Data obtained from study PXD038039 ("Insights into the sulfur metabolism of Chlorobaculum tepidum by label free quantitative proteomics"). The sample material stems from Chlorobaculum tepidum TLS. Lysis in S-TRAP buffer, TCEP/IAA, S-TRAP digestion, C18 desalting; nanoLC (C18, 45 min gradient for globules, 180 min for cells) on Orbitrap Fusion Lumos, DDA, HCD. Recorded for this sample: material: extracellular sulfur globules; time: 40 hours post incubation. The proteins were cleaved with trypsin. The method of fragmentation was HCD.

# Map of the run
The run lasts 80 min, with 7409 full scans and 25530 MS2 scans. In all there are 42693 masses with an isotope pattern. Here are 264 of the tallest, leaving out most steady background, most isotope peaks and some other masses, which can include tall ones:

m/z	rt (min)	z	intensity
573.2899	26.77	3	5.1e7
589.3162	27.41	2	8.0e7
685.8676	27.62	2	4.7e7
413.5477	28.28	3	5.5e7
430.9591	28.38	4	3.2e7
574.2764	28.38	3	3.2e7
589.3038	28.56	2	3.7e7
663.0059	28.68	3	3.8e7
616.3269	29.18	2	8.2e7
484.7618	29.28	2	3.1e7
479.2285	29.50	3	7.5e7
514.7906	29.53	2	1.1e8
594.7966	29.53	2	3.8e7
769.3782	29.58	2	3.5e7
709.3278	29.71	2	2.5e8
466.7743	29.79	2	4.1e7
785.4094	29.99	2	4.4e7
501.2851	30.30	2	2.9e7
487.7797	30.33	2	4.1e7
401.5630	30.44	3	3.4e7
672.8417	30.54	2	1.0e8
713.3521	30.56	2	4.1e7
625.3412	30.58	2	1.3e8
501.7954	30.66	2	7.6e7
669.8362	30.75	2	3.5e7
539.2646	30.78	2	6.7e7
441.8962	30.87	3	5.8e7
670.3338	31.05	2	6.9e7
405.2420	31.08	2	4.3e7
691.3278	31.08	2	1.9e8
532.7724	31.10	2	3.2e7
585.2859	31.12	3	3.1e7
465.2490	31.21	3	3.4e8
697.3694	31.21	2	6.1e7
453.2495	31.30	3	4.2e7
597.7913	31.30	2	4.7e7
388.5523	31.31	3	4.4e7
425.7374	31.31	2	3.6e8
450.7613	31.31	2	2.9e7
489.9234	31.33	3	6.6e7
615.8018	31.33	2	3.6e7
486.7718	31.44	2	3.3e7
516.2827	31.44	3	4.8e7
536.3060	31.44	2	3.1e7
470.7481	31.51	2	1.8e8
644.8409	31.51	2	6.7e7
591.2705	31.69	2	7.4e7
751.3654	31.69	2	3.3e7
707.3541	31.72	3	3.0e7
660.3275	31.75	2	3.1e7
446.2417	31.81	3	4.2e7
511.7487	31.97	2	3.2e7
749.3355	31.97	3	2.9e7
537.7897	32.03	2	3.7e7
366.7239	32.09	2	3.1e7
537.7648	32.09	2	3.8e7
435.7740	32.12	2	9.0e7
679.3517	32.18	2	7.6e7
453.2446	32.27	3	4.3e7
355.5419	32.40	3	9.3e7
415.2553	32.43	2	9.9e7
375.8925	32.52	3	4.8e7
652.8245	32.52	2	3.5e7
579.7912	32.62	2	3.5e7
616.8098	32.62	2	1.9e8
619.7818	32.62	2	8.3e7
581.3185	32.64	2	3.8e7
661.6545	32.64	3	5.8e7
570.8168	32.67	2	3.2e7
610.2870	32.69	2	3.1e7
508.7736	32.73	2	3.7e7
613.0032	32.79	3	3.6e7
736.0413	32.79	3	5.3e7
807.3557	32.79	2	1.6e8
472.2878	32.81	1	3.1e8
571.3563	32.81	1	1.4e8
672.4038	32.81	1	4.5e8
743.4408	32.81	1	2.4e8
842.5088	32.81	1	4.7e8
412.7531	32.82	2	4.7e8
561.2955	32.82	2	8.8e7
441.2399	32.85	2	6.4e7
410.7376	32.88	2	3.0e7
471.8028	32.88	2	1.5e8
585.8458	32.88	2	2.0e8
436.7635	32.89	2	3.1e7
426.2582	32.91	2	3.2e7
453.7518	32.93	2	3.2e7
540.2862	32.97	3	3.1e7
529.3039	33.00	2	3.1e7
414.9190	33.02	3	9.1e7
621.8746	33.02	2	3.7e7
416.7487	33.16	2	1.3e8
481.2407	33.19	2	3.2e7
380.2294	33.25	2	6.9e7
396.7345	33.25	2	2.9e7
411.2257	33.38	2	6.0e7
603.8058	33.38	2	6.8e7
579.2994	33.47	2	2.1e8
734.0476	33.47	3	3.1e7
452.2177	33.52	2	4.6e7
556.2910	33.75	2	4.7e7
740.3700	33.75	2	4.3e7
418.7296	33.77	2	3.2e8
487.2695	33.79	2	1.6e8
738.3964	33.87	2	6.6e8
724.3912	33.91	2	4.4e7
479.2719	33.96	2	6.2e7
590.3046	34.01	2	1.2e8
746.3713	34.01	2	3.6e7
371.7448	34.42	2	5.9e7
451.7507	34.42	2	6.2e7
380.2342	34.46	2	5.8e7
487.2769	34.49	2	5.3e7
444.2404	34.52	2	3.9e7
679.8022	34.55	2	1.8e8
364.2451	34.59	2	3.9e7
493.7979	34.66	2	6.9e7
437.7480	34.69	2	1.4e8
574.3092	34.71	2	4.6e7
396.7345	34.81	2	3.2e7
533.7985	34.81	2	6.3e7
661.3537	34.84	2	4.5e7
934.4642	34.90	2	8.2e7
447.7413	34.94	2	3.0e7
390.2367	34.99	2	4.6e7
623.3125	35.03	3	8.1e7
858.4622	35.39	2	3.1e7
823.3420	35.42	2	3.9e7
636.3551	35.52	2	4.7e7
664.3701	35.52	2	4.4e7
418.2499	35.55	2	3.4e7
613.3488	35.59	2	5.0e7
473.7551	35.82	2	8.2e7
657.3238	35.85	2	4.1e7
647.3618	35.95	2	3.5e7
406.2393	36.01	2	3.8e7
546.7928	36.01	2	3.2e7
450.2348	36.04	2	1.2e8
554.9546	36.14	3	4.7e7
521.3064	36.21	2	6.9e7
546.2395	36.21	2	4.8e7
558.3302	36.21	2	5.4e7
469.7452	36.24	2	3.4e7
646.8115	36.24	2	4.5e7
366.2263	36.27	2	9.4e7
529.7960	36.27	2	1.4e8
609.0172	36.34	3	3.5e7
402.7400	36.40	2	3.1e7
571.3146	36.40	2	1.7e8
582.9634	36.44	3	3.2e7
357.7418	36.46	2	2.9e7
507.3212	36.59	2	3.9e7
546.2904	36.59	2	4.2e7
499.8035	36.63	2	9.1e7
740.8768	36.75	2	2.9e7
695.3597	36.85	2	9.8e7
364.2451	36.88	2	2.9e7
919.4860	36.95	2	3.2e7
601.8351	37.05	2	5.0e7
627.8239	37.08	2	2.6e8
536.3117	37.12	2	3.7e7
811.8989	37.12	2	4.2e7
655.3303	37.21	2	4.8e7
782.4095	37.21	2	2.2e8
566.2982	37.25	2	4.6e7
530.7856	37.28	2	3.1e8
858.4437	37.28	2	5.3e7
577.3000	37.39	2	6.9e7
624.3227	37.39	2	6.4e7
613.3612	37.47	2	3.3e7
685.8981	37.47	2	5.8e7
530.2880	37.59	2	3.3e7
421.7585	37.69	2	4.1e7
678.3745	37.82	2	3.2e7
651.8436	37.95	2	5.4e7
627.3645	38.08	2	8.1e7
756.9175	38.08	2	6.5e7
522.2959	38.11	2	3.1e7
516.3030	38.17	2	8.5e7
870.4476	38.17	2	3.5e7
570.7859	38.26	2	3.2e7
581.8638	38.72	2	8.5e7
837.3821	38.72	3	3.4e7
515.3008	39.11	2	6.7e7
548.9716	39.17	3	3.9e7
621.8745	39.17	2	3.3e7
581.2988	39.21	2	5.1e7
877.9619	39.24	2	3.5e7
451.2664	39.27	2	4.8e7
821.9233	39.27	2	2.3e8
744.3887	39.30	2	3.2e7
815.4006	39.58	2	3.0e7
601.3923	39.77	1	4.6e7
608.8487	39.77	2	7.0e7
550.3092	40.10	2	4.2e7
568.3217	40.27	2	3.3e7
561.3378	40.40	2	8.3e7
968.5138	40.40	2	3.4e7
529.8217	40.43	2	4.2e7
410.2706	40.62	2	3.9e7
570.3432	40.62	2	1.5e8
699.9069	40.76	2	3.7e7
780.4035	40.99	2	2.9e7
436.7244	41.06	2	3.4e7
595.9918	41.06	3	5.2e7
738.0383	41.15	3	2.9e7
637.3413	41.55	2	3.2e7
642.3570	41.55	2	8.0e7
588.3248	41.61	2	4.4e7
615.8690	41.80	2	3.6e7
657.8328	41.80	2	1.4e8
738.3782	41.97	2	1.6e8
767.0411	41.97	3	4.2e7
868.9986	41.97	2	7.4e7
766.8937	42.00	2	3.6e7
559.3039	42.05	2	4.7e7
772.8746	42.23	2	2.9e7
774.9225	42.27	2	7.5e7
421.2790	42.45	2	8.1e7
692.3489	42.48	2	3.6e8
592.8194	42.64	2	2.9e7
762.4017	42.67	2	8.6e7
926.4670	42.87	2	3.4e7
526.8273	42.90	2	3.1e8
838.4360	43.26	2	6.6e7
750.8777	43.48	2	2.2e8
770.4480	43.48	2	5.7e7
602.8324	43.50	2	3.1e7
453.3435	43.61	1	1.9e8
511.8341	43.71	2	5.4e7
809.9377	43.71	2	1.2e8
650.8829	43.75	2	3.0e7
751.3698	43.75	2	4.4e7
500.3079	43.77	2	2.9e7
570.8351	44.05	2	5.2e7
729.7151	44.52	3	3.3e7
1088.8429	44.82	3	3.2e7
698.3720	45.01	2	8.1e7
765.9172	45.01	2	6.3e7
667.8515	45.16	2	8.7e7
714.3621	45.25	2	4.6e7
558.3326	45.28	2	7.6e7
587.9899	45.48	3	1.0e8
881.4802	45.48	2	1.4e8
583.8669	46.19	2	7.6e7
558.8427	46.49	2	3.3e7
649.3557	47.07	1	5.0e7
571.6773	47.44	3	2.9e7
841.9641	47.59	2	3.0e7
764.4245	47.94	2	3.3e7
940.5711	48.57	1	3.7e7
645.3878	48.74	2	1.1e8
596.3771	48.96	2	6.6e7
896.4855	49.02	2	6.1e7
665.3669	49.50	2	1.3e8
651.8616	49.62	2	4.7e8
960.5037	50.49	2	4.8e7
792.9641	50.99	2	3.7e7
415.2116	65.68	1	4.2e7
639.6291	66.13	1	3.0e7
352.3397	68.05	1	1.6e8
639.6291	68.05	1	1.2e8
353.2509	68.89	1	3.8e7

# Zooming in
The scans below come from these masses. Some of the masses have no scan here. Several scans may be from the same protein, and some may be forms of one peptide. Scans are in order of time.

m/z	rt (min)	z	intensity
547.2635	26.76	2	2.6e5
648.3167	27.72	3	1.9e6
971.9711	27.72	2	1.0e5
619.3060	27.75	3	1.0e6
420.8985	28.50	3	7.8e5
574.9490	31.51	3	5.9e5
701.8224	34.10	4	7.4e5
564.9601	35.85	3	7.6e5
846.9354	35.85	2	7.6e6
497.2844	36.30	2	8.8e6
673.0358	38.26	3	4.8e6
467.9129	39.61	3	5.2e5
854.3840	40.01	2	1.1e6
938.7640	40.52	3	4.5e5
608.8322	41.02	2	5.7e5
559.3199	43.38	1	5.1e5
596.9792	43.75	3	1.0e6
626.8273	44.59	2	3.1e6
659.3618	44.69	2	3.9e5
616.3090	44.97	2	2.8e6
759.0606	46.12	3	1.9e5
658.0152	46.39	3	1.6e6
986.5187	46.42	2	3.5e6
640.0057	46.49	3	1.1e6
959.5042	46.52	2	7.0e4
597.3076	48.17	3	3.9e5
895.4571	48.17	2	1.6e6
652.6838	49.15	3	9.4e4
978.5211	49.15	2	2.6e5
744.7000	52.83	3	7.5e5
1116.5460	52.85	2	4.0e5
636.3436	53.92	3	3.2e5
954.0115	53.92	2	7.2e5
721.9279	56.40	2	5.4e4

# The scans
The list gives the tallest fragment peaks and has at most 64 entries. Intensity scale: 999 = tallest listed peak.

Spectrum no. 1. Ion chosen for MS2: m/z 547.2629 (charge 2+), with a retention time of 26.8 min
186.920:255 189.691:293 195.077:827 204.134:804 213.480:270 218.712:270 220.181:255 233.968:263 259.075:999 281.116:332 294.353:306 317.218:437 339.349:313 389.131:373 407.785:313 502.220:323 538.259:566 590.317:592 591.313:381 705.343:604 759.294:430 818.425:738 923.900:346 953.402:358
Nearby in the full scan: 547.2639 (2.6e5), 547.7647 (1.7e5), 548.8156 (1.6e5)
Ions assigned: 204.134 y2 +GK | 317.218 y3 +I | 590.317 y6 +SGE | 705.343 y7 +D | 818.425 y8 +I | 259.075 b2-NH3 | 759.294 b7-H2O | 538.259 p-H2O++ | 389.131 DSGE internal
Peptide matches:
* QM(ox)IDSGEIGK (confident)
From: Oxidoreductase, Gfo/Idh/MocA family (CT0373, Q8KFF4)

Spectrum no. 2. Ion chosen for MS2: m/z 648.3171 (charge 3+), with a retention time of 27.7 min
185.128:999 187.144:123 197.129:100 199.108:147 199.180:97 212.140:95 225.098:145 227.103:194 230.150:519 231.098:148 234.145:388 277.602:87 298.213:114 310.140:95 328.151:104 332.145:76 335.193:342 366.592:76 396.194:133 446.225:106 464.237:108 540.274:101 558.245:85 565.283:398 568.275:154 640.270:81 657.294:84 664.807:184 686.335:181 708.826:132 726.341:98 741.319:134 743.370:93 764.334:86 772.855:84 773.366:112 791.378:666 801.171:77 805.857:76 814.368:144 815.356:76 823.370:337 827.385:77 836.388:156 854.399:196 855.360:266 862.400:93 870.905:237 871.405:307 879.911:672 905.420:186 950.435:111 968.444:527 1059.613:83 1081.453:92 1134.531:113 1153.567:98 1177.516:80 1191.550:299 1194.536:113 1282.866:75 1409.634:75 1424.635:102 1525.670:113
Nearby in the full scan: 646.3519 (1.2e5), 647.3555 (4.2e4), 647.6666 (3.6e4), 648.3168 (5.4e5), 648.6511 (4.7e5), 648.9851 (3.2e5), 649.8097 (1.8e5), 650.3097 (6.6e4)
Ions assigned: 234.145 y2 +KS | 335.193 y3 +T | 464.237 y4 +E | 565.283 y5 +T | 791.378 y7 +PE | 396.194 y7++ | 905.420 y8 +N | 1134.531 y10 +TQ | 1191.550 y11 +G | 664.807 y12++ +H | 823.370 y15++ +TES | 879.911 y16++ +L | 185.128 b2 +AI | 298.213 b3 +L | 446.225 y4-H2O | 773.366 y7-H2O | 764.334 y14-NH3++ | 814.368 y15-H2O++ | 870.905 y16-H2O++ | 871.405 y16-NH3++ | 568.275 b11-NH3++ | 199.108 PE-CO internal | 212.140 TK-H2O internal | 225.098 SH internal | 227.103 PE internal | 230.150 TK internal | 231.098 TE internal | 310.140 PET-H2O internal | 328.151 PET internal | 332.145 TET internal | 686.335 PETETK internal
Peptide matches:
* AILTESHGTQNPETETKS (confident)
From: histidine kinase (CT0531, Q8KF01)

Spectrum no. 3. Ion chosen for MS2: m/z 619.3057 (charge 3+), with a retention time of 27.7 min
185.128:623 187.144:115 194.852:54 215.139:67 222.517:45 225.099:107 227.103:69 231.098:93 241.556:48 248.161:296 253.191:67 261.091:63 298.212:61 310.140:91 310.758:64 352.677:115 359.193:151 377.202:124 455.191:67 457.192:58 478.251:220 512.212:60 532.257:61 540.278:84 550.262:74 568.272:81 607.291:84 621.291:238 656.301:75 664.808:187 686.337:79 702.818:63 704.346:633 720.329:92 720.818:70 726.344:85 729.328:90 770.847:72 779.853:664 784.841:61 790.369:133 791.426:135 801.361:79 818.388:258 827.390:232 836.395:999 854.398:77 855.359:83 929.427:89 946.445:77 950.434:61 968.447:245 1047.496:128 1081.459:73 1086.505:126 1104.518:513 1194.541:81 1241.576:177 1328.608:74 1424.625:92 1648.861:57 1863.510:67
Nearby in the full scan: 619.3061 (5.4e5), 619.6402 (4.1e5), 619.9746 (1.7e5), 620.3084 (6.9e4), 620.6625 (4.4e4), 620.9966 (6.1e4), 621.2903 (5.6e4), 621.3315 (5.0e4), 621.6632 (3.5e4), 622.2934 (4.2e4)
Against scan 2, this peptide measures about 87.03 Da lighter. The peaks in common include that scan's b2 and b3. Shifted by that mass, divided by the ion's charge: that scan's y3 to 248.161 (y2 here), y4 to 377.202 (y3 here), y5 to 478.251 (y4 here), y7 to 704.346 (y6 here), y7++ to 352.677 (y6++ here).
Ions assigned: 248.161 y2 +TK | 377.202 y3 +E | 478.251 y4 +T | 607.291 y5 +E | 704.346 y6 +P | 352.677 y6++ | 818.388 y7 +N | 946.445 y8 +Q | 1047.496 y9 +T | 1104.518 y10 +G | 1241.576 y11 +H | 621.291 y11++ | 1328.608 y12 +S | 664.808 y12++ | 729.328 y13++ +E | 779.853 y14++ +T | 836.395 y15++ +L | 185.128 b2 +AI | 298.212 b3 +L | 359.193 y3-H2O | 686.337 y6-H2O | 801.361 y7-NH3 | 929.427 y8-NH3 | 1086.505 y10-H2O | 720.329 y13-H2O++ | 720.818 y13-NH3++ | 770.847 y14-H2O++ | 827.390 y15-H2O++ | 568.272 b11-NH3++ | 187.144 LT-CO internal | 215.139 LT internal | 225.099 SH internal | 227.103 PE internal | 231.098 TE internal | 455.191 TESH internal | 457.192 PETE internal
Peptide matches:
* AILTESHGTQNPETETK (confident)
From: histidine kinase (CT0531, Q8KF01)

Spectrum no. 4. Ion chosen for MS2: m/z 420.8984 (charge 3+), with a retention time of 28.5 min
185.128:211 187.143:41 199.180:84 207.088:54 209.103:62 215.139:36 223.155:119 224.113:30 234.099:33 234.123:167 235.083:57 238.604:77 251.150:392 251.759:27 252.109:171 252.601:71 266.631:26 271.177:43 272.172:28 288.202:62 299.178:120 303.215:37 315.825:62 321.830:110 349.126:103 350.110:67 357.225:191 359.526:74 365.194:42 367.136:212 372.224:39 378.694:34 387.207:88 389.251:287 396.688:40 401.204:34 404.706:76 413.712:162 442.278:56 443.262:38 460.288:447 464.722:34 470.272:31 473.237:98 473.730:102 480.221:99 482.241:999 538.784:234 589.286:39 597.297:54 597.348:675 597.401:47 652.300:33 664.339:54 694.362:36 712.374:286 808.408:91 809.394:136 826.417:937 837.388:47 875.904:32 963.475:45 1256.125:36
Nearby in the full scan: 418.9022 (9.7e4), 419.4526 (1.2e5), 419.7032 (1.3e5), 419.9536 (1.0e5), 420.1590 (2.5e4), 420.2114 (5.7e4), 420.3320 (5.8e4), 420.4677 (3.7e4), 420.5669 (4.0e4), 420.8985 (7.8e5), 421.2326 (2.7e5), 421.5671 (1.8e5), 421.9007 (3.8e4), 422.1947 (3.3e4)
Ions assigned: 288.202 y2 +LR | 389.251 y3 +T | 460.288 y4 +A | 597.348 y5 +H | 299.178 y5++ | 712.374 y6 +D | 826.417 y7 +N | 413.712 y7++ | 963.475 y8 +H | 482.241 y8++ | 321.830 y8+++ | 538.784 y9++ +I | 359.526 y9+++ | 185.128 b2 +AI | 664.339 b6 | 401.204 b7++ +H | 271.177 y2-NH3 | 372.224 y3-NH3 | 442.278 y4-H2O | 443.262 y4-NH3 | 694.362 y6-H2O | 808.408 y7-H2O | 809.394 y7-NH3 | 404.706 y7-H2O++ | 473.237 y8-H2O++ | 473.730 y8-NH3++ | 187.143 TL-CO internal | 209.103 HA internal | 215.139 TL internal | 223.155 IH-CO internal | 224.113 HN-CO internal | 251.150 IH internal | 252.109 HN internal | 365.194 IHN internal | 367.136 HND internal | 480.221 IHND internal
Peptide matches:
* AIIHNDHATLR (confident)
From: histidine kinase (CT0531, Q8KF01)

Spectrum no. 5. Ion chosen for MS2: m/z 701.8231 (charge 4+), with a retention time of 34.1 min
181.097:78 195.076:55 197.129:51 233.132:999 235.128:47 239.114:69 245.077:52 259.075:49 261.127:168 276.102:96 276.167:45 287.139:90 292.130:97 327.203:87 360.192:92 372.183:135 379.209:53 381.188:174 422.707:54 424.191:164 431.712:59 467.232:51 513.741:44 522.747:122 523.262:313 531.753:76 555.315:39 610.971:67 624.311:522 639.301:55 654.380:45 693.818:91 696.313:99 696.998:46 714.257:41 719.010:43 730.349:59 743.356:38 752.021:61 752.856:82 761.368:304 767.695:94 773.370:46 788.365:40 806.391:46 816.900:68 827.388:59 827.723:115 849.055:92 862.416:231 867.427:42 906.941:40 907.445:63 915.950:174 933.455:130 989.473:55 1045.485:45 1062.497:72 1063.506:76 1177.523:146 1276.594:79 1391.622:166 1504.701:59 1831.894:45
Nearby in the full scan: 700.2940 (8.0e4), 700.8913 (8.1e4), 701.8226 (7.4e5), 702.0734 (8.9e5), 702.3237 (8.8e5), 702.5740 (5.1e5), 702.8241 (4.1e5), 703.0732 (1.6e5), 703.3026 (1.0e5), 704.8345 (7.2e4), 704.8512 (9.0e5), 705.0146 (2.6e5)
Ions assigned: no assignments
Peptide matches: unidentified

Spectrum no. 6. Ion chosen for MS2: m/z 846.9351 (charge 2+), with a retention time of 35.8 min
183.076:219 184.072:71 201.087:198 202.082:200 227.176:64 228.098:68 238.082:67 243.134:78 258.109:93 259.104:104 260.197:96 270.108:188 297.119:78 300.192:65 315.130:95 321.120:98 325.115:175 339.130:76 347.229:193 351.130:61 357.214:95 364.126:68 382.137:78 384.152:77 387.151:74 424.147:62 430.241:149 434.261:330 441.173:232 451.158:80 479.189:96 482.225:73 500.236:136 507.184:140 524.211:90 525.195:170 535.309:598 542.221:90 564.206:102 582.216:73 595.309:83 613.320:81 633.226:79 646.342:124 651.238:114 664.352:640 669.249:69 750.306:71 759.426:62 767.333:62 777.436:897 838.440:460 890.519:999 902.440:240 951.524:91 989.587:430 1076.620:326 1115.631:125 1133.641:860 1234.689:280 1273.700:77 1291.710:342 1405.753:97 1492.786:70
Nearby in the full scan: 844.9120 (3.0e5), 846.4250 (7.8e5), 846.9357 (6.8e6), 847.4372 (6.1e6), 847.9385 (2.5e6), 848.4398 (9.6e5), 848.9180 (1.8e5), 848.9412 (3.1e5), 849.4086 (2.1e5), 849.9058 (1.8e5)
Ions assigned: 260.197 y2 +IK | 347.229 y3 +S | 434.261 y4 +S | 535.309 y5 +T | 664.352 y6 +E | 777.436 y7 +I | 890.519 y8 +I | 989.587 y9 +V | 1076.620 y10 +S | 1133.641 y11 +G | 1234.689 y12 +T | 1291.710 y13 +G | 1405.753 y14 +N | 1492.786 y15 +S | 201.087 b2 +EA | 646.342 y6-H2O | 759.426 y7-H2O | 1115.631 y11-H2O | 1273.700 y13-H2O | 183.076 b2-H2O | 270.108 b3-H2O | 384.152 b4-H2O | 441.173 b5-H2O | 542.221 b6-H2O | 184.072 SN-H2O internal | 202.082 SN internal | 227.176 II internal | 243.134 IE internal | 259.104 SNG internal | 300.192 SVI internal | 357.214 GSVI internal
Peptide matches:
* EASNGTGSVIIETSSIK (confident)
From: histidine kinase (CT0531, Q8KF01)

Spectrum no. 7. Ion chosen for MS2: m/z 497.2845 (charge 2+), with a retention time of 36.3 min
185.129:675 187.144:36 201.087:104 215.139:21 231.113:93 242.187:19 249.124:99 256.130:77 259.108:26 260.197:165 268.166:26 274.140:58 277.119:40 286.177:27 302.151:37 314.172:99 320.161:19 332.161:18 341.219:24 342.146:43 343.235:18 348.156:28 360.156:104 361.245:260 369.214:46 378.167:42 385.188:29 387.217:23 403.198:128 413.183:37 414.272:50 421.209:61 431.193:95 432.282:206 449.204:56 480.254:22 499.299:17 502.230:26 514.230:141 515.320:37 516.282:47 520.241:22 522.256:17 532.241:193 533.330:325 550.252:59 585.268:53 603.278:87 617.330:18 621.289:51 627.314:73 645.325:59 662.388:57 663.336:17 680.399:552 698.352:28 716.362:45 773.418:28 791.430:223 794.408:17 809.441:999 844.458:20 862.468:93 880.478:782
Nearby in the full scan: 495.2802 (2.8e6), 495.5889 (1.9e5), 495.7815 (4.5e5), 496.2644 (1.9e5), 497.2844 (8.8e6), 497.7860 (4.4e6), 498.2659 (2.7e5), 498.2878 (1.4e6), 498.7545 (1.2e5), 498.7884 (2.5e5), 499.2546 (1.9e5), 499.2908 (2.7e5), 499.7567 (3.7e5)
Ions assigned: 260.197 y2 +IK | 361.245 y3 +T | 432.282 y4 +A | 533.330 y5 +T | 680.399 y6 +F | 809.441 y7 +E | 880.478 y8 +A | 185.129 b2 +LA | 314.172 b3 +E | 242.187 y2-H2O | 343.235 y3-H2O | 414.272 y4-H2O | 515.320 y5-H2O | 662.388 y6-H2O | 791.430 y7-H2O | 862.468 y8-H2O | 716.362 b7-H2O | 286.177 a3 | 187.144 TI-CO internal | 201.087 AE internal | 215.139 TI internal | 231.113 FT-H2O internal | 249.124 FT internal | 256.130 TAT-H2O internal | 259.108 EF-H2O internal | 274.140 TAT internal | 277.119 EF internal | 302.151 FTA-H2O internal | 320.161 FTA internal | 348.156 AEF internal | 360.156 EFT-H2O internal | 378.167 EFT internal | 421.209 FTAT internal | 449.204 AEFT internal
Peptide matches:
* LAEFTATIK (confident)
From: histidine kinase (CT0531, Q8KF01)

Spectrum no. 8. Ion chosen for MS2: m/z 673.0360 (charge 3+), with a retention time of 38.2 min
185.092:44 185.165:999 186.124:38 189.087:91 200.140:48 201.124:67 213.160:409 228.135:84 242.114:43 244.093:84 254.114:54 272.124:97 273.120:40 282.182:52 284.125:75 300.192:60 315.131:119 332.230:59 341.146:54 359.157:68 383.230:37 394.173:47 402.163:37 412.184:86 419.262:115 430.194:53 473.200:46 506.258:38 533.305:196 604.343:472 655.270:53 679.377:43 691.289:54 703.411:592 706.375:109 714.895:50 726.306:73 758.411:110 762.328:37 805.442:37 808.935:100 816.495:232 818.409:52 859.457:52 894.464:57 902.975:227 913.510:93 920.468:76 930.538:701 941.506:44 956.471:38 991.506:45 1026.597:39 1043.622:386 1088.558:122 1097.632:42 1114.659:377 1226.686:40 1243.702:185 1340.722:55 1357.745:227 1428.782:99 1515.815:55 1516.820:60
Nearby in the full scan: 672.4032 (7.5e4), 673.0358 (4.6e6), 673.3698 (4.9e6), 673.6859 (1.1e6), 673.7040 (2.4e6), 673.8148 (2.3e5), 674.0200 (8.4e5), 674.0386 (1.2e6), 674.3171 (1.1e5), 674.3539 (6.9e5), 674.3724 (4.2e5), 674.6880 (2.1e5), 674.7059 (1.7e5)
Ions assigned: 332.230 y3 +GKK | 419.262 y4 +S | 533.305 y5 +N | 604.343 y6 +A | 703.411 y7 +V | 816.495 y8 +I | 930.538 y9 +N | 1043.622 y10 +I | 1114.659 y11 +A | 1243.702 y12 +E | 1357.745 y13 +N | 679.377 y13++ | 1428.782 y14 +A | 714.895 y14++ | 1515.815 y15 +S | 758.411 y15++ | 808.935 y16++ +T | 859.457 y17++ +T | 902.975 y18++ +S | 213.160 b2 +VL | 300.192 b3 +S | 913.510 y9-NH3 | 1026.597 y10-NH3 | 1097.632 y11-NH3 | 1226.686 y12-NH3 | 1340.722 y13-NH3 | 706.375 y14-NH3++ | 894.464 y18-NH3++ | 282.182 b3-H2O | 383.230 b4-H2O | 956.471 b10-H2O | 185.165 a2 | 186.124 GK internal | 189.087 ST internal | 200.140 IN-CO internal | 201.124 LS internal | 228.135 IN internal | 244.093 NE internal | 273.120 SAN internal | 315.131 ANE internal | 402.163 SANE internal | 1516.820 y15 isotope
Peptide matches:
* VLSTTSANEAINIVANSGKK (confident)
From: histidine kinase (CT0531, Q8KF01)

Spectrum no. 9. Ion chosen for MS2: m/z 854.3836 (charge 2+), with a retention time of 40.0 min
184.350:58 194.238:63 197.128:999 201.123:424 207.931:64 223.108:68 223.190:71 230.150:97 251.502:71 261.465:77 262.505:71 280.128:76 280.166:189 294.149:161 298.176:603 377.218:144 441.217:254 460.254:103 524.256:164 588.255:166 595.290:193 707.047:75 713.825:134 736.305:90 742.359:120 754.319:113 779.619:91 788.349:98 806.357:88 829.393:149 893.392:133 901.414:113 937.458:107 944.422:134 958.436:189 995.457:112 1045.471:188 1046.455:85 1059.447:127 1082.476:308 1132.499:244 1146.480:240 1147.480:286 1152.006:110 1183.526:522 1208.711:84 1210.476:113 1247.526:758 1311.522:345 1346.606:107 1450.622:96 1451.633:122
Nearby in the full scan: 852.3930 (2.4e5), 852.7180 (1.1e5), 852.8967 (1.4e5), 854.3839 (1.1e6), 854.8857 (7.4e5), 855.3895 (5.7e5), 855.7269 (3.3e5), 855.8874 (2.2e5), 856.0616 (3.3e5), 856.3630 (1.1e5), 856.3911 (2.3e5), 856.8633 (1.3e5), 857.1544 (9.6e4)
Ions assigned: 294.149 y2 +M(ox)K | 441.217 y3 +F | 588.255 y4 +M(ox) | 806.357 y6 +FA | 893.392 y7 +S | 1210.476 y10 +SDD | 1311.522 y11 +T | 754.319 y13++ +PV | 201.123 b2 +SL | 298.176 b3 +P | 230.150 y2-CH4SO | 377.218 y3-CH4SO | 524.256 y4-CH4SO | 595.290 y5-CH4SO | 742.359 y6-CH4SO | 829.393 y7-CH4SO | 944.422 y8-CH4SO | 1059.447 y9-CH4SO | 1146.480 y10-CH4SO | 1247.526 y11-CH4SO | 280.166 b3-H2O | 1147.480 y10-CH4SO isotope
Peptide matches:
* SLPVTSDDSFAM(ox)FM(ox)K (confident)
From: Oxidoreductase, Gfo/Idh/MocA family (CT0373, Q8KFF4)

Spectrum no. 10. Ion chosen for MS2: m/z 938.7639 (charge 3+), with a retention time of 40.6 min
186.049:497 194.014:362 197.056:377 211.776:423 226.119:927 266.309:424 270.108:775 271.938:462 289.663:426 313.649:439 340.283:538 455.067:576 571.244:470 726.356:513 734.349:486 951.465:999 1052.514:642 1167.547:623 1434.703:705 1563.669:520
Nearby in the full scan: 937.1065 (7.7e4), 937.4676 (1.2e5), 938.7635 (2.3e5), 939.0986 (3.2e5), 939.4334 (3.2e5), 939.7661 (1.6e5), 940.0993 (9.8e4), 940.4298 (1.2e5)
Ions assigned: 726.356 y6 | 951.465 y8 +PQ | 1052.514 y9 +T | 1167.547 y10 +D | 1434.703 y13 +PAV | 571.244 b5 | 270.108 PDG internal
Peptide matches:
* NEQQAPSPQPDGMPAVDTPQGNNFFK (possible)
From: histidine kinase (CT0531, Q8KF01), if the peptide is right

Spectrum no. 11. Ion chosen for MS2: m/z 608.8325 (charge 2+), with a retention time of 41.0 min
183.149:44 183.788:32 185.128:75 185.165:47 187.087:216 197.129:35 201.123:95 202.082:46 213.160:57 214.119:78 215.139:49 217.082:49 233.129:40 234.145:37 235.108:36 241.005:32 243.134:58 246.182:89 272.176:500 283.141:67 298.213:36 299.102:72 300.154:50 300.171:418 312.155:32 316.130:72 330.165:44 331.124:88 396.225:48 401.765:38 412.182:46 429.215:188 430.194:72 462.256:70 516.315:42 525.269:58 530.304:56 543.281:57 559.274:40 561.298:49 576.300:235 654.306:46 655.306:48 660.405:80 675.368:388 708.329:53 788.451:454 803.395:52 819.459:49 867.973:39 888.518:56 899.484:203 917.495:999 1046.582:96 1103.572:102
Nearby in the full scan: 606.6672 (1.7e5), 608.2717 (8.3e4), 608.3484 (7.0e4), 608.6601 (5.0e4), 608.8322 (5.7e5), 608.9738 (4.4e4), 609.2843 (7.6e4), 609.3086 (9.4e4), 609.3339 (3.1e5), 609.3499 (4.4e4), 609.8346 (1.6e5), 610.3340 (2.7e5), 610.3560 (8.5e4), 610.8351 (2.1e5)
Ions assigned: 246.182 y2 +VK | 462.256 y4 +SE | 576.300 y5 +N | 675.368 y6 +V | 788.451 y7 +I | 917.495 y8 +E | 1103.572 y9 +W | 300.171 b2 +LW | 429.215 b3 +E | 559.274 y5-NH3 | 899.484 y8-H2O | 543.281 y9-H2O++ | 272.176 a2 | 185.165 IV-CO internal | 202.082 NS internal | 213.160 IV internal | 214.119 VN internal | 215.139 EI-CO internal | 217.082 SE internal | 243.134 EI internal | 316.130 WE internal | 331.124 NSE internal | 430.194 VNSE internal
Peptide matches:
* LWEIVNSEVK (confident)
From: Oxidoreductase, Gfo/Idh/MocA family (CT0373, Q8KFF4)

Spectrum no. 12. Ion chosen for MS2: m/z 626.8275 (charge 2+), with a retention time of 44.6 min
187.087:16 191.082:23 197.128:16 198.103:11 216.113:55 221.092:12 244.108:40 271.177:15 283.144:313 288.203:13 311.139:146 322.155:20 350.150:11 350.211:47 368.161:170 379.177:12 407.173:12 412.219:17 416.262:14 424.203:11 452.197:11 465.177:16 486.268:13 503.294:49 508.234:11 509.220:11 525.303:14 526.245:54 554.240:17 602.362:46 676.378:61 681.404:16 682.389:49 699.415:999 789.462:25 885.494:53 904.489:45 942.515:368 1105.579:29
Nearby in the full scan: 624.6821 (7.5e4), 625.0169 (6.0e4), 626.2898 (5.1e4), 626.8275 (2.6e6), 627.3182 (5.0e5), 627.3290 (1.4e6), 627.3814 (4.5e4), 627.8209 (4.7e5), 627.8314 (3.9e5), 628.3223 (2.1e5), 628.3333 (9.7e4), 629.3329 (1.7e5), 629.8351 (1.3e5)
Ions assigned: 288.203 y2 +LR | 416.262 y3 +Q | 503.294 y4 +S | 602.362 y5 +V | 699.415 y6 +P | 350.211 y6++ | 885.494 y7 +W | 942.515 y8 +G | 1105.579 y9 +Y | 311.139 b2 +FY | 368.161 b3 +G | 554.240 b4 +W | 271.177 y2-NH3 | 486.268 y4-NH3 | 681.404 y6-H2O | 682.389 y6-NH3 | 350.150 b3-H2O | 283.144 a2 | 526.245 a4 | 197.128 PV internal | 216.113 GW-CO internal | 221.092 YG internal | 244.108 GW internal | 407.173 YGW internal | 412.219 PVSQ internal | 525.303 PVSQL internal
Peptide matches:
* FYGWPVSQLR (confident)
From: histidine kinase (CT0531, Q8KF01)
Further peaks fit a co-eluting peptide: YWDLPYQIR (2+), giving 465.177 b3 | 676.378 y5 | 789.462 y6 | 904.489 y7

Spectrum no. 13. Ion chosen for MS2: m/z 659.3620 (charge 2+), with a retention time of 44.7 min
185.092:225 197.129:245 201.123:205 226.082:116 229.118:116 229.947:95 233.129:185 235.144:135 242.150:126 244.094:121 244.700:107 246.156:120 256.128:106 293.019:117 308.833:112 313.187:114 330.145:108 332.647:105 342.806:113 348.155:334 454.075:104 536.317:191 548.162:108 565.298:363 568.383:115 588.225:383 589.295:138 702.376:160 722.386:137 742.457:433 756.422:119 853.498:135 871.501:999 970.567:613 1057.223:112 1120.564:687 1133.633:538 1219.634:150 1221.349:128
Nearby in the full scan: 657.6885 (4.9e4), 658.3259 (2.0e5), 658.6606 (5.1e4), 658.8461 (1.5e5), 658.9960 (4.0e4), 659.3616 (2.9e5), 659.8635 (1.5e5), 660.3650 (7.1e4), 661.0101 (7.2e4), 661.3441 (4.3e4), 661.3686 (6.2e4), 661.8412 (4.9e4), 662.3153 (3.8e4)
Ions assigned: 742.457 y6 | 871.501 y7 +E | 970.567 y8 +V | 1133.633 y9 +Y | 185.092 b2 +SP | 348.155 b3 +Y | 853.498 y7-H2O | 330.145 b3-H2O
Peptide matches:
* SPYVENLLNIR (probable)
From: histidine kinase (CT0531, Q8KF01)

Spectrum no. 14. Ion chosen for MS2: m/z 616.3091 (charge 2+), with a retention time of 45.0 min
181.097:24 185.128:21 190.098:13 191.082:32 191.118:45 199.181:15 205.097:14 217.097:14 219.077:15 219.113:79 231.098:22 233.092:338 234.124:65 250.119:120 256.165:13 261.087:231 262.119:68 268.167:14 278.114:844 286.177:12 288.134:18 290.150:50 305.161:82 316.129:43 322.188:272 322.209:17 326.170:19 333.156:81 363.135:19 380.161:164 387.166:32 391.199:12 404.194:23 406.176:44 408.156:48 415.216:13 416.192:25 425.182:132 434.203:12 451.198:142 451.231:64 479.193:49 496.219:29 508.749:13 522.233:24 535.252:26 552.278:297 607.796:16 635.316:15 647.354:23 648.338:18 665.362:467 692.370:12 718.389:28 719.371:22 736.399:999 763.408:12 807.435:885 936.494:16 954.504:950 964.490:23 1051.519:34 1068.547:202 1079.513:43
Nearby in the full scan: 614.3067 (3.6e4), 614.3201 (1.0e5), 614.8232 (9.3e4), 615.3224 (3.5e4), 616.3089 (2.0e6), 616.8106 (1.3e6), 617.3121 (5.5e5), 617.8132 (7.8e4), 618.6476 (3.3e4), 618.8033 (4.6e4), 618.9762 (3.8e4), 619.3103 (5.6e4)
Ions assigned: 322.188 y2 +FR | 451.231 y3 +E | 552.278 y4 +T | 665.362 y5 +L | 736.399 y6 +A | 807.435 y7 +A | 954.504 y8 +F | 1068.547 y9 +N | 278.114 b2 +YN | 425.182 b3 +F | 496.219 b4 +A | 305.161 y2-NH3 | 434.203 y3-NH3 | 535.252 y4-NH3 | 647.354 y5-H2O | 648.338 y5-NH3 | 718.389 y6-H2O | 719.371 y6-NH3 | 936.494 y8-H2O | 1051.519 y9-NH3 | 261.087 b2-NH3 | 408.156 b3-NH3 | 479.193 b4-NH3 | 250.119 a2 | 607.796 p-NH3++ | 185.128 AL internal | 191.118 FA-CO internal | 219.113 FA internal | 231.098 TE internal | 234.124 NF-CO internal | 256.165 AAL internal | 262.119 NF internal | 268.167 ALT-H2O internal | 286.177 ALT internal | 290.150 FAA internal | 333.156 NFA internal | 404.194 NFAA internal | 415.216 ALTE internal
Peptide matches:
* YNFAALTEFR (confident)
From: histidine kinase (CT0531, Q8KF01)

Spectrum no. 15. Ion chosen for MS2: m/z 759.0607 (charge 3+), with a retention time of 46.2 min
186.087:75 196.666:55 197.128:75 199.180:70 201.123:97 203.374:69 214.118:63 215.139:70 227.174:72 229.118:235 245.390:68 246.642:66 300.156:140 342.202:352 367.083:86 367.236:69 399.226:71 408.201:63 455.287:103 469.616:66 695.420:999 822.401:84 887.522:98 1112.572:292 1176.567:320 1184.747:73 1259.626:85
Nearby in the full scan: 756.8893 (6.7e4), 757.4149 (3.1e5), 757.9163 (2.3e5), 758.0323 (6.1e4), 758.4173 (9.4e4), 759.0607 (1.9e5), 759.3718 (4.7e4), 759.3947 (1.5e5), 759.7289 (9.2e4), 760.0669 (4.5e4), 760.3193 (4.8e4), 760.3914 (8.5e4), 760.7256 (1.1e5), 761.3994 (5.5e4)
Ions assigned: 1176.567 y10 | 229.118 b2 +ID | 342.202 b3 +L | 455.287 b4 +L | 1112.572 y10-CH4SO | 201.123 a2 | 300.156 LAD internal | 399.226 LADV internal
Peptide matches:
* IDLLLADVVM(ox)PEM(ox)NGKELSR (possible)
From: histidine kinase (CT0531, Q8KF01), if the peptide is right

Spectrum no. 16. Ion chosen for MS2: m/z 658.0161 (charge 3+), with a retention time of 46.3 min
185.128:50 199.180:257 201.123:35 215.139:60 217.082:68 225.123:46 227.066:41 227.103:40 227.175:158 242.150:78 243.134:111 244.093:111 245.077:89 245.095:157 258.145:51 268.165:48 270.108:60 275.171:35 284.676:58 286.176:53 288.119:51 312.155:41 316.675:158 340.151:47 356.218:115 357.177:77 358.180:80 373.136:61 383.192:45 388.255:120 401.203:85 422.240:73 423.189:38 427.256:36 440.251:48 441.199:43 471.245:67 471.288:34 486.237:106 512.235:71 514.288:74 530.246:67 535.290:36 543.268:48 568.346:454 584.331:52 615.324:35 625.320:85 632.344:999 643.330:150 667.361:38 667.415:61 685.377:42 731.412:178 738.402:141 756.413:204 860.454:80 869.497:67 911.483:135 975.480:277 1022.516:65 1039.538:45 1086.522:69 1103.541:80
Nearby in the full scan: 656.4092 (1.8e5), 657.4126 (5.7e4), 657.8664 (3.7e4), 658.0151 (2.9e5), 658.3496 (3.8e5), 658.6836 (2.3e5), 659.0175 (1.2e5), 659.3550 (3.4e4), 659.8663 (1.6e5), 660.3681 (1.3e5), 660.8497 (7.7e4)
Ions assigned: 275.171 y2 +QK | 388.255 y3 +L | 535.290 y4 +M(ox) | 632.344 y5 +P | 316.675 y5++ | 731.412 y6 +V | 860.454 y7 +E | 975.480 y8 +D | 1103.541 y9 +Q | 227.175 b2 +IL | 356.218 b3 +E | 584.331 b5 +LD | 685.377 b6 +T | 756.413 b7 +A | 869.497 b8 +L | 258.145 y2-NH3 | 568.346 y5-CH4SO | 284.676 y5-CH4SO++ | 667.415 y6-CH4SO | 911.483 y8-CH4SO | 1039.538 y9-CH4SO | 1086.522 y9-NH3 | 543.268 y9-H2O++ | 667.361 b6-H2O | 738.402 b7-H2O | 199.180 a2 | 185.128 AL internal | 215.139 LE-CO internal | 217.082 DT internal | 225.123 LE-H2O internal | 227.066 DE-H2O internal | 242.150 LQ internal | 243.134 LE internal | 244.093 QD internal | 245.077 DE internal | 245.095 PM(ox) internal | 268.165 TAL-H2O internal | 270.108 DTA-H2O internal | 286.176 TAL internal | 288.119 DTA internal | 357.177 LQD internal | 358.180 PM(ox)L internal | 373.136 QDE internal | 401.203 LDTA internal | 441.199 DEVP internal | 471.245 LELD internal | 486.237 PM(ox)LQ internal
Peptide matches:
* ILELDTALQDEVPM(ox)LQK (confident)
From: histidine kinase (CT0531, Q8KF01)

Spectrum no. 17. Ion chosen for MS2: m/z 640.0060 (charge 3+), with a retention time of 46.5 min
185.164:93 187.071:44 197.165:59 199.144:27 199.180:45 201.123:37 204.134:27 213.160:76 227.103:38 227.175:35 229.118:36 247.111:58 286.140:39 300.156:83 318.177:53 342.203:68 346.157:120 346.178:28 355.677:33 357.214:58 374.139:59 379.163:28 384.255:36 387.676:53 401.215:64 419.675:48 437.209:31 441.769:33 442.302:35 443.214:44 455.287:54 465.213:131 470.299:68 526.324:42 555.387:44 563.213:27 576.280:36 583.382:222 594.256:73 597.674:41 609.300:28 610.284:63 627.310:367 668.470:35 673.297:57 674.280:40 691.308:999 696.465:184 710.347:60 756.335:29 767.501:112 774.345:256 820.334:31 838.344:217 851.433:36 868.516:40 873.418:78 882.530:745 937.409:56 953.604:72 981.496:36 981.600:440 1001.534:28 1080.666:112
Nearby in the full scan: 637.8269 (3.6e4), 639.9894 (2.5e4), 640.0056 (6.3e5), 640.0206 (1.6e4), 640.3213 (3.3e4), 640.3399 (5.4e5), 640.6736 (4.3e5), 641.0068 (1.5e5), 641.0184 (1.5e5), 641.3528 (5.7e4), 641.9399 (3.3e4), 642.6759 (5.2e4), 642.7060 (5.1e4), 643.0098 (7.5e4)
Ions assigned: 204.134 y2 +GK | 318.177 y3 +N | 465.213 y4 +M(ox) | 594.256 y5 +E | 691.308 y6 +P | 346.157 y6++ | 838.344 y7 +M(ox) | 419.675 y7++ | 937.409 y8 +V | 357.214 b3 +KID | 470.299 b4 +L | 583.382 b5 +L | 696.465 b6 +L | 767.501 b7 +A | 384.255 b7++ | 882.530 b8 +D | 441.769 b8++ | 981.600 b9 +V | 1080.666 b10 +V | 401.215 y4-CH4SO | 627.310 y6-CH4SO | 673.297 y6-H2O | 674.280 y6-NH3 | 774.345 y7-CH4SO | 820.334 y7-H2O | 387.676 y7-CH4SO++ | 873.418 y8-CH4SO | 442.302 a4 | 555.387 a5 | 668.470 a6 | 953.604 a9 | 187.071 AD internal | 199.144 VV internal | 199.180 LL-CO internal | 201.123 ID-CO internal | 227.103 PE internal | 227.175 LL internal | 229.118 ID internal | 247.111 VM(ox) internal | 286.140 ADV internal | 300.156 LAD internal | 342.203 IDL internal | 346.178 VVM(ox) internal | 374.139 M(ox)PE internal | 455.287 IDLL internal
Peptide matches:
* KIDLLLADVVM(ox)PEM(ox)NGK (confident)
From: histidine kinase (CT0531, Q8KF01)

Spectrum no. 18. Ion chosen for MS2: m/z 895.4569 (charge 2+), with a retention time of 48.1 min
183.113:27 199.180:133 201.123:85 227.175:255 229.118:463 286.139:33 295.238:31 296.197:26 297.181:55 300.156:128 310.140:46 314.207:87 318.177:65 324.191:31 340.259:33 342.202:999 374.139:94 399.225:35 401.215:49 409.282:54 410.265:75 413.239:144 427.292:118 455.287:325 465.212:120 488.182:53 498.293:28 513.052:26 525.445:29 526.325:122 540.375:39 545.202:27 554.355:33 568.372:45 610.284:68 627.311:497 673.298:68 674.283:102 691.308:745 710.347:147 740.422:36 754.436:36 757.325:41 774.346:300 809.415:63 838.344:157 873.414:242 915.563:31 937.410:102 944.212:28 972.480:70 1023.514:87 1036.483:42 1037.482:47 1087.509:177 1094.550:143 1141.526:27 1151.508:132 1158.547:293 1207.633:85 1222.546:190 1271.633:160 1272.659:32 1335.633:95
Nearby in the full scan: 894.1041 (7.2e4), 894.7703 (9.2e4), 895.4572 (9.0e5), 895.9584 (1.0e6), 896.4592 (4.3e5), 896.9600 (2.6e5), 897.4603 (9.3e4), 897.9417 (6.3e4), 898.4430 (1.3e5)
Against scan 17, the neutral mass is about 128.10 Da lighter. The peaks in common include scan 17's y3, y4, y6, y7 and y8. Moved by the same mass: that scan's b3 to 229.118 (b2 here), b4 to 342.202 (b3 here), b5 to 455.287 (b4 here), b6 to 568.372 (b5 here), b8 to 754.436 (b7 here).
Ions assigned: 318.177 y3 +NGK | 465.212 y4 +M(ox) | 691.308 y6 +PE | 838.344 y7 +M(ox) | 937.410 y8 +V | 1036.483 y9 +V | 1151.508 y10 +D | 1222.546 y11 +A | 1335.633 y12 +L | 229.118 b2 +ID | 342.202 b3 +L | 455.287 b4 +L | 568.372 b5 +L | 754.436 b7 +AD | 401.215 y4-CH4SO | 627.311 y6-CH4SO | 673.298 y6-H2O | 674.283 y6-NH3 | 774.346 y7-CH4SO | 873.414 y8-CH4SO | 972.480 y9-CH4SO | 1087.509 y10-CH4SO | 1158.547 y11-CH4SO | 1271.633 y12-CH4SO | 324.191 b3-H2O | 201.123 a2 | 314.207 a3 | 427.292 a4 | 540.375 a5 | 199.180 LL-CO internal | 227.175 LL internal | 286.139 ADV internal | 300.156 LAD internal | 340.259 LLL internal | 374.139 M(ox)PE internal | 399.225 LADV internal | 413.239 LLAD internal | 488.182 PEM(ox)N internal | 545.202 PEM(ox)NG internal | 1037.482 y9 isotope
Peptide matches:
* IDLLLADVVM(ox)PEM(ox)NGK (confident)
From: histidine kinase (CT0531, Q8KF01)

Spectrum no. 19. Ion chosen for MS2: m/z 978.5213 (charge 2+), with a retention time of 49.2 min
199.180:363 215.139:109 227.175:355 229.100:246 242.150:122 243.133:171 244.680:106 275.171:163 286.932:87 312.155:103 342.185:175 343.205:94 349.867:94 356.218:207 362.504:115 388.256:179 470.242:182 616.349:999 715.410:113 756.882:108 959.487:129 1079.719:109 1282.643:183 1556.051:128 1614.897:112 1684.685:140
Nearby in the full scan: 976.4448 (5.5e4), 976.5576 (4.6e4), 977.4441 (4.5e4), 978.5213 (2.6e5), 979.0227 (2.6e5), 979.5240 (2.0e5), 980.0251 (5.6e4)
Relative to scan 16, the neutral mass is about 16.00 Da lighter. Shared peaks include scan 16's b2, b3, y2 and y3. Moved by the same mass: that scan's y5 to 616.349, y8 to 959.487.
Ions assigned: 275.171 y2 +QK | 388.256 y3 +L | 616.349 y5 +PM | 959.487 y8 +DEV | 227.175 b2 +IL | 356.218 b3 +E | 199.180 a2 | 215.139 LE-CO internal | 229.100 PM internal | 242.150 LQ internal | 243.133 LE internal | 342.185 PML internal | 470.242 PMLQ internal
Peptide matches:
* ILELDTALQDEVPMLQK (probable)
From: histidine kinase (CT0531, Q8KF01)

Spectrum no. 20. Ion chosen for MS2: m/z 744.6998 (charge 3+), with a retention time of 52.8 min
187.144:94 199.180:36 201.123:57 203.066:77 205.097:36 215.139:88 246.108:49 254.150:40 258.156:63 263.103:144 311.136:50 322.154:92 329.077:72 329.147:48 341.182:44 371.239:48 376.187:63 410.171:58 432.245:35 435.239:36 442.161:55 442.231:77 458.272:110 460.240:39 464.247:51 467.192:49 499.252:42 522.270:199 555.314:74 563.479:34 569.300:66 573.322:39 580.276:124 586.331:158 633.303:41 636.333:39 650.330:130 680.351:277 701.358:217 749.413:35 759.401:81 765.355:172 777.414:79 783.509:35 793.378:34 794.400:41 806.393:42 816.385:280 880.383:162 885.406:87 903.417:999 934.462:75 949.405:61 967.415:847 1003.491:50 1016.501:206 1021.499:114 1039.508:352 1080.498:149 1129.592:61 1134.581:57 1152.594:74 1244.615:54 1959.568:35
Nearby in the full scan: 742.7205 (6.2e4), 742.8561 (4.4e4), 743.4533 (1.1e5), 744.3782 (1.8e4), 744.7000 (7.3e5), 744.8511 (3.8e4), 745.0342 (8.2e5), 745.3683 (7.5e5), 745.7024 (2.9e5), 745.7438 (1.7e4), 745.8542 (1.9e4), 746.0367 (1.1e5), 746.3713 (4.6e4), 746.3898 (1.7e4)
Ions assigned: 322.154 y2 +M(ox)R | 435.239 y3 +I | 522.270 y4 +S | 650.330 y5 +Q | 765.355 y6 +D | 880.383 y7 +D | 967.415 y8 +S | 1080.498 y9 +I | 215.139 b2 +LT | 460.240 b5 +GST | 573.322 b6 +L | 777.414 b8 +GF | 1039.508 b10 +FD | 1152.594 b11 +L | 258.156 y2-CH4SO | 371.239 y3-CH4SO | 458.272 y4-CH4SO | 586.331 y5-CH4SO | 633.303 y5-NH3 | 701.358 y6-CH4SO | 816.385 y7-CH4SO | 903.417 y8-CH4SO | 949.405 y8-H2O | 1016.501 y9-CH4SO | 1244.615 y11-CH4SO | 254.150 b3-H2O | 341.182 b4-H2O | 442.231 b5-H2O | 555.314 b6-H2O | 759.401 b8-H2O | 1021.499 b10-H2O | 1134.581 b11-H2O | 187.144 a2 | 432.245 a5 | 201.123 IS internal | 203.066 SD internal | 205.097 GF internal | 246.108 TGS internal | 263.103 FD internal | 376.187 FDL internal | 410.171 FFD internal | 467.192 GFFD internal
Peptide matches:
* LTGSTLGFFDLISDDQSIM(ox)R (confident)
From: histidine kinase (CT0531, Q8KF01)

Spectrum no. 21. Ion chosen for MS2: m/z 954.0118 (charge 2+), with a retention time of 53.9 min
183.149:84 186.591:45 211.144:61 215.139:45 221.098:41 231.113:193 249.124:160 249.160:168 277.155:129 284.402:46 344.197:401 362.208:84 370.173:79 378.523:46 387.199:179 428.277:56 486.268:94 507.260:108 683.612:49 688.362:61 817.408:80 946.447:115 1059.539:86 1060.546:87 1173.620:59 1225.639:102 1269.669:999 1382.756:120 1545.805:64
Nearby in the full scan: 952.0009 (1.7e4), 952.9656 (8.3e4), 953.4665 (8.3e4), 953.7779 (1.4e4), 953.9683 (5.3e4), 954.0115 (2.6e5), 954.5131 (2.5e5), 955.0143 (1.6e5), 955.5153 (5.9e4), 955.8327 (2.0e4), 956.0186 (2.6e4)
Ions assigned: 387.199 y3 +PDR | 486.268 y4 +V | 688.362 y6 +TT | 817.408 y7 +E | 946.447 y8 +E | 1059.539 y9 +I | 1269.669 y11 +PL | 1382.756 y12 +L | 1545.805 y13 +Y | 249.124 b2 +FT | 362.208 b3 +I | 370.173 y3-NH3 | 231.113 b2-H2O | 344.197 b3-H2O | 507.260 b4-H2O | 183.149 LP-CO internal | 211.144 LP internal | 215.139 TI internal | 249.160 IY-CO internal | 277.155 IY internal | 1060.546 y9 isotope
Peptide matches:
* FTIYLPLIEETTVPDR (confident)
From: histidine kinase (CT0531, Q8KF01)

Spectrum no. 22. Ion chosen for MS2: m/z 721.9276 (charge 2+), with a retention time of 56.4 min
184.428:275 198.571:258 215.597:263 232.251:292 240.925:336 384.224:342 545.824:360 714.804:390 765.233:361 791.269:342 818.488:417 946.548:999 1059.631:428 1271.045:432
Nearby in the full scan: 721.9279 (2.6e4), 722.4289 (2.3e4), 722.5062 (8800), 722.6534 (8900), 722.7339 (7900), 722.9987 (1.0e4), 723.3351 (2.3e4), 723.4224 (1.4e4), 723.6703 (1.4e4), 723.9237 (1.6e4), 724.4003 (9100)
Ions assigned: 818.488 y7 | 946.548 y8 +Q | 1059.631 y9 +I | 384.224 b4
Peptide matches:
* AAQLIQQLLAFAR (probable)
From: histidine kinase (CT0531, Q8KF01)

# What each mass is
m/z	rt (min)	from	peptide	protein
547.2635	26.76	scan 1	QM(ox)IDSGEIGK	Oxidoreductase, Gfo/Idh/MocA family (Q8KFF4)
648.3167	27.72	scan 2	AILTESHGTQNPETETKS	histidine kinase (Q8KF01)
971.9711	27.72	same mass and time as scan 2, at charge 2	AILTESHGTQNPETETKS	histidine kinase (Q8KF01)
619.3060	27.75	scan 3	AILTESHGTQNPETETK	histidine kinase (Q8KF01)
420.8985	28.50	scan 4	AIIHNDHATLR	histidine kinase (Q8KF01)
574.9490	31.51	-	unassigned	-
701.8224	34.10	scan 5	unassigned	-
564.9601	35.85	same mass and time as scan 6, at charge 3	EASNGTGSVIIETSSIK	histidine kinase (Q8KF01)
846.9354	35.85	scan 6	EASNGTGSVIIETSSIK	histidine kinase (Q8KF01)
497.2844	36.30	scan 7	LAEFTATIK	histidine kinase (Q8KF01)
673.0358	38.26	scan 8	VLSTTSANEAINIVANSGKK	histidine kinase (Q8KF01)
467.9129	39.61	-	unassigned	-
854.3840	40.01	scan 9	SLPVTSDDSFAM(ox)FM(ox)K	Oxidoreductase, Gfo/Idh/MocA family (Q8KFF4)
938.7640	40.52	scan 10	NEQQAPSPQPDGMPAVDTPQGNNFFK (uncertain)	histidine kinase (Q8KF01), if the peptide is right
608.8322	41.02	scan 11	LWEIVNSEVK	Oxidoreductase, Gfo/Idh/MocA family (Q8KFF4)
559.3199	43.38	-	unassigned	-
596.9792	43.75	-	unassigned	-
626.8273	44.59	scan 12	FYGWPVSQLR	histidine kinase (Q8KF01)
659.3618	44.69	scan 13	SPYVENLLNIR	histidine kinase (Q8KF01)
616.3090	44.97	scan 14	YNFAALTEFR	histidine kinase (Q8KF01)
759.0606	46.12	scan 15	IDLLLADVVM(ox)PEM(ox)NGKELSR (uncertain)	histidine kinase (Q8KF01), if the peptide is right
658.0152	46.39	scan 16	ILELDTALQDEVPM(ox)LQK	histidine kinase (Q8KF01)
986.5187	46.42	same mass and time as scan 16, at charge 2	ILELDTALQDEVPM(ox)LQK	histidine kinase (Q8KF01)
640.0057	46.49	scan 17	KIDLLLADVVM(ox)PEM(ox)NGK	histidine kinase (Q8KF01)
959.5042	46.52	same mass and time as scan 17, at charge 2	KIDLLLADVVM(ox)PEM(ox)NGK	histidine kinase (Q8KF01)
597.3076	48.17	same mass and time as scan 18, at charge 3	IDLLLADVVM(ox)PEM(ox)NGK	histidine kinase (Q8KF01)
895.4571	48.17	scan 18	IDLLLADVVM(ox)PEM(ox)NGK	histidine kinase (Q8KF01)
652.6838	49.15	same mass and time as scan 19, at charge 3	ILELDTALQDEVPMLQK	histidine kinase (Q8KF01)
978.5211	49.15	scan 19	ILELDTALQDEVPMLQK	histidine kinase (Q8KF01)
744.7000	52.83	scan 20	LTGSTLGFFDLISDDQSIM(ox)R	histidine kinase (Q8KF01)
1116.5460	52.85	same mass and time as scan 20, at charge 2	LTGSTLGFFDLISDDQSIM(ox)R	histidine kinase (Q8KF01)
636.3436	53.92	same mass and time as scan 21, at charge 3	FTIYLPLIEETTVPDR	histidine kinase (Q8KF01)
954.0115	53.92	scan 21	FTIYLPLIEETTVPDR	histidine kinase (Q8KF01)
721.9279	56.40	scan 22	AAQLIQQLLAFAR	histidine kinase (Q8KF01)

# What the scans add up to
- Scans 1, 9 and 11: 3 peptides of Oxidoreductase, Gfo/Idh/MocA family (CT0373, Q8KFF4). These scans cover residues 137-146, 220-234 and 278-287 of its 381 residues.
- Scans 2, 3, 4, 6, 7, 8, 12, 13, 14, 16, 17, 18, 19, 20, 21 and 22: 15 peptides of histidine kinase (CT0531, Q8KF01). These scans cover residues 65-74, 144-153, 179-198, 233-243, 359-369, 375-387, 395-411, 450-466, 548-563, 603-638 and 684-710 of its 710 residues. Scans 10 and 15 may belong here too.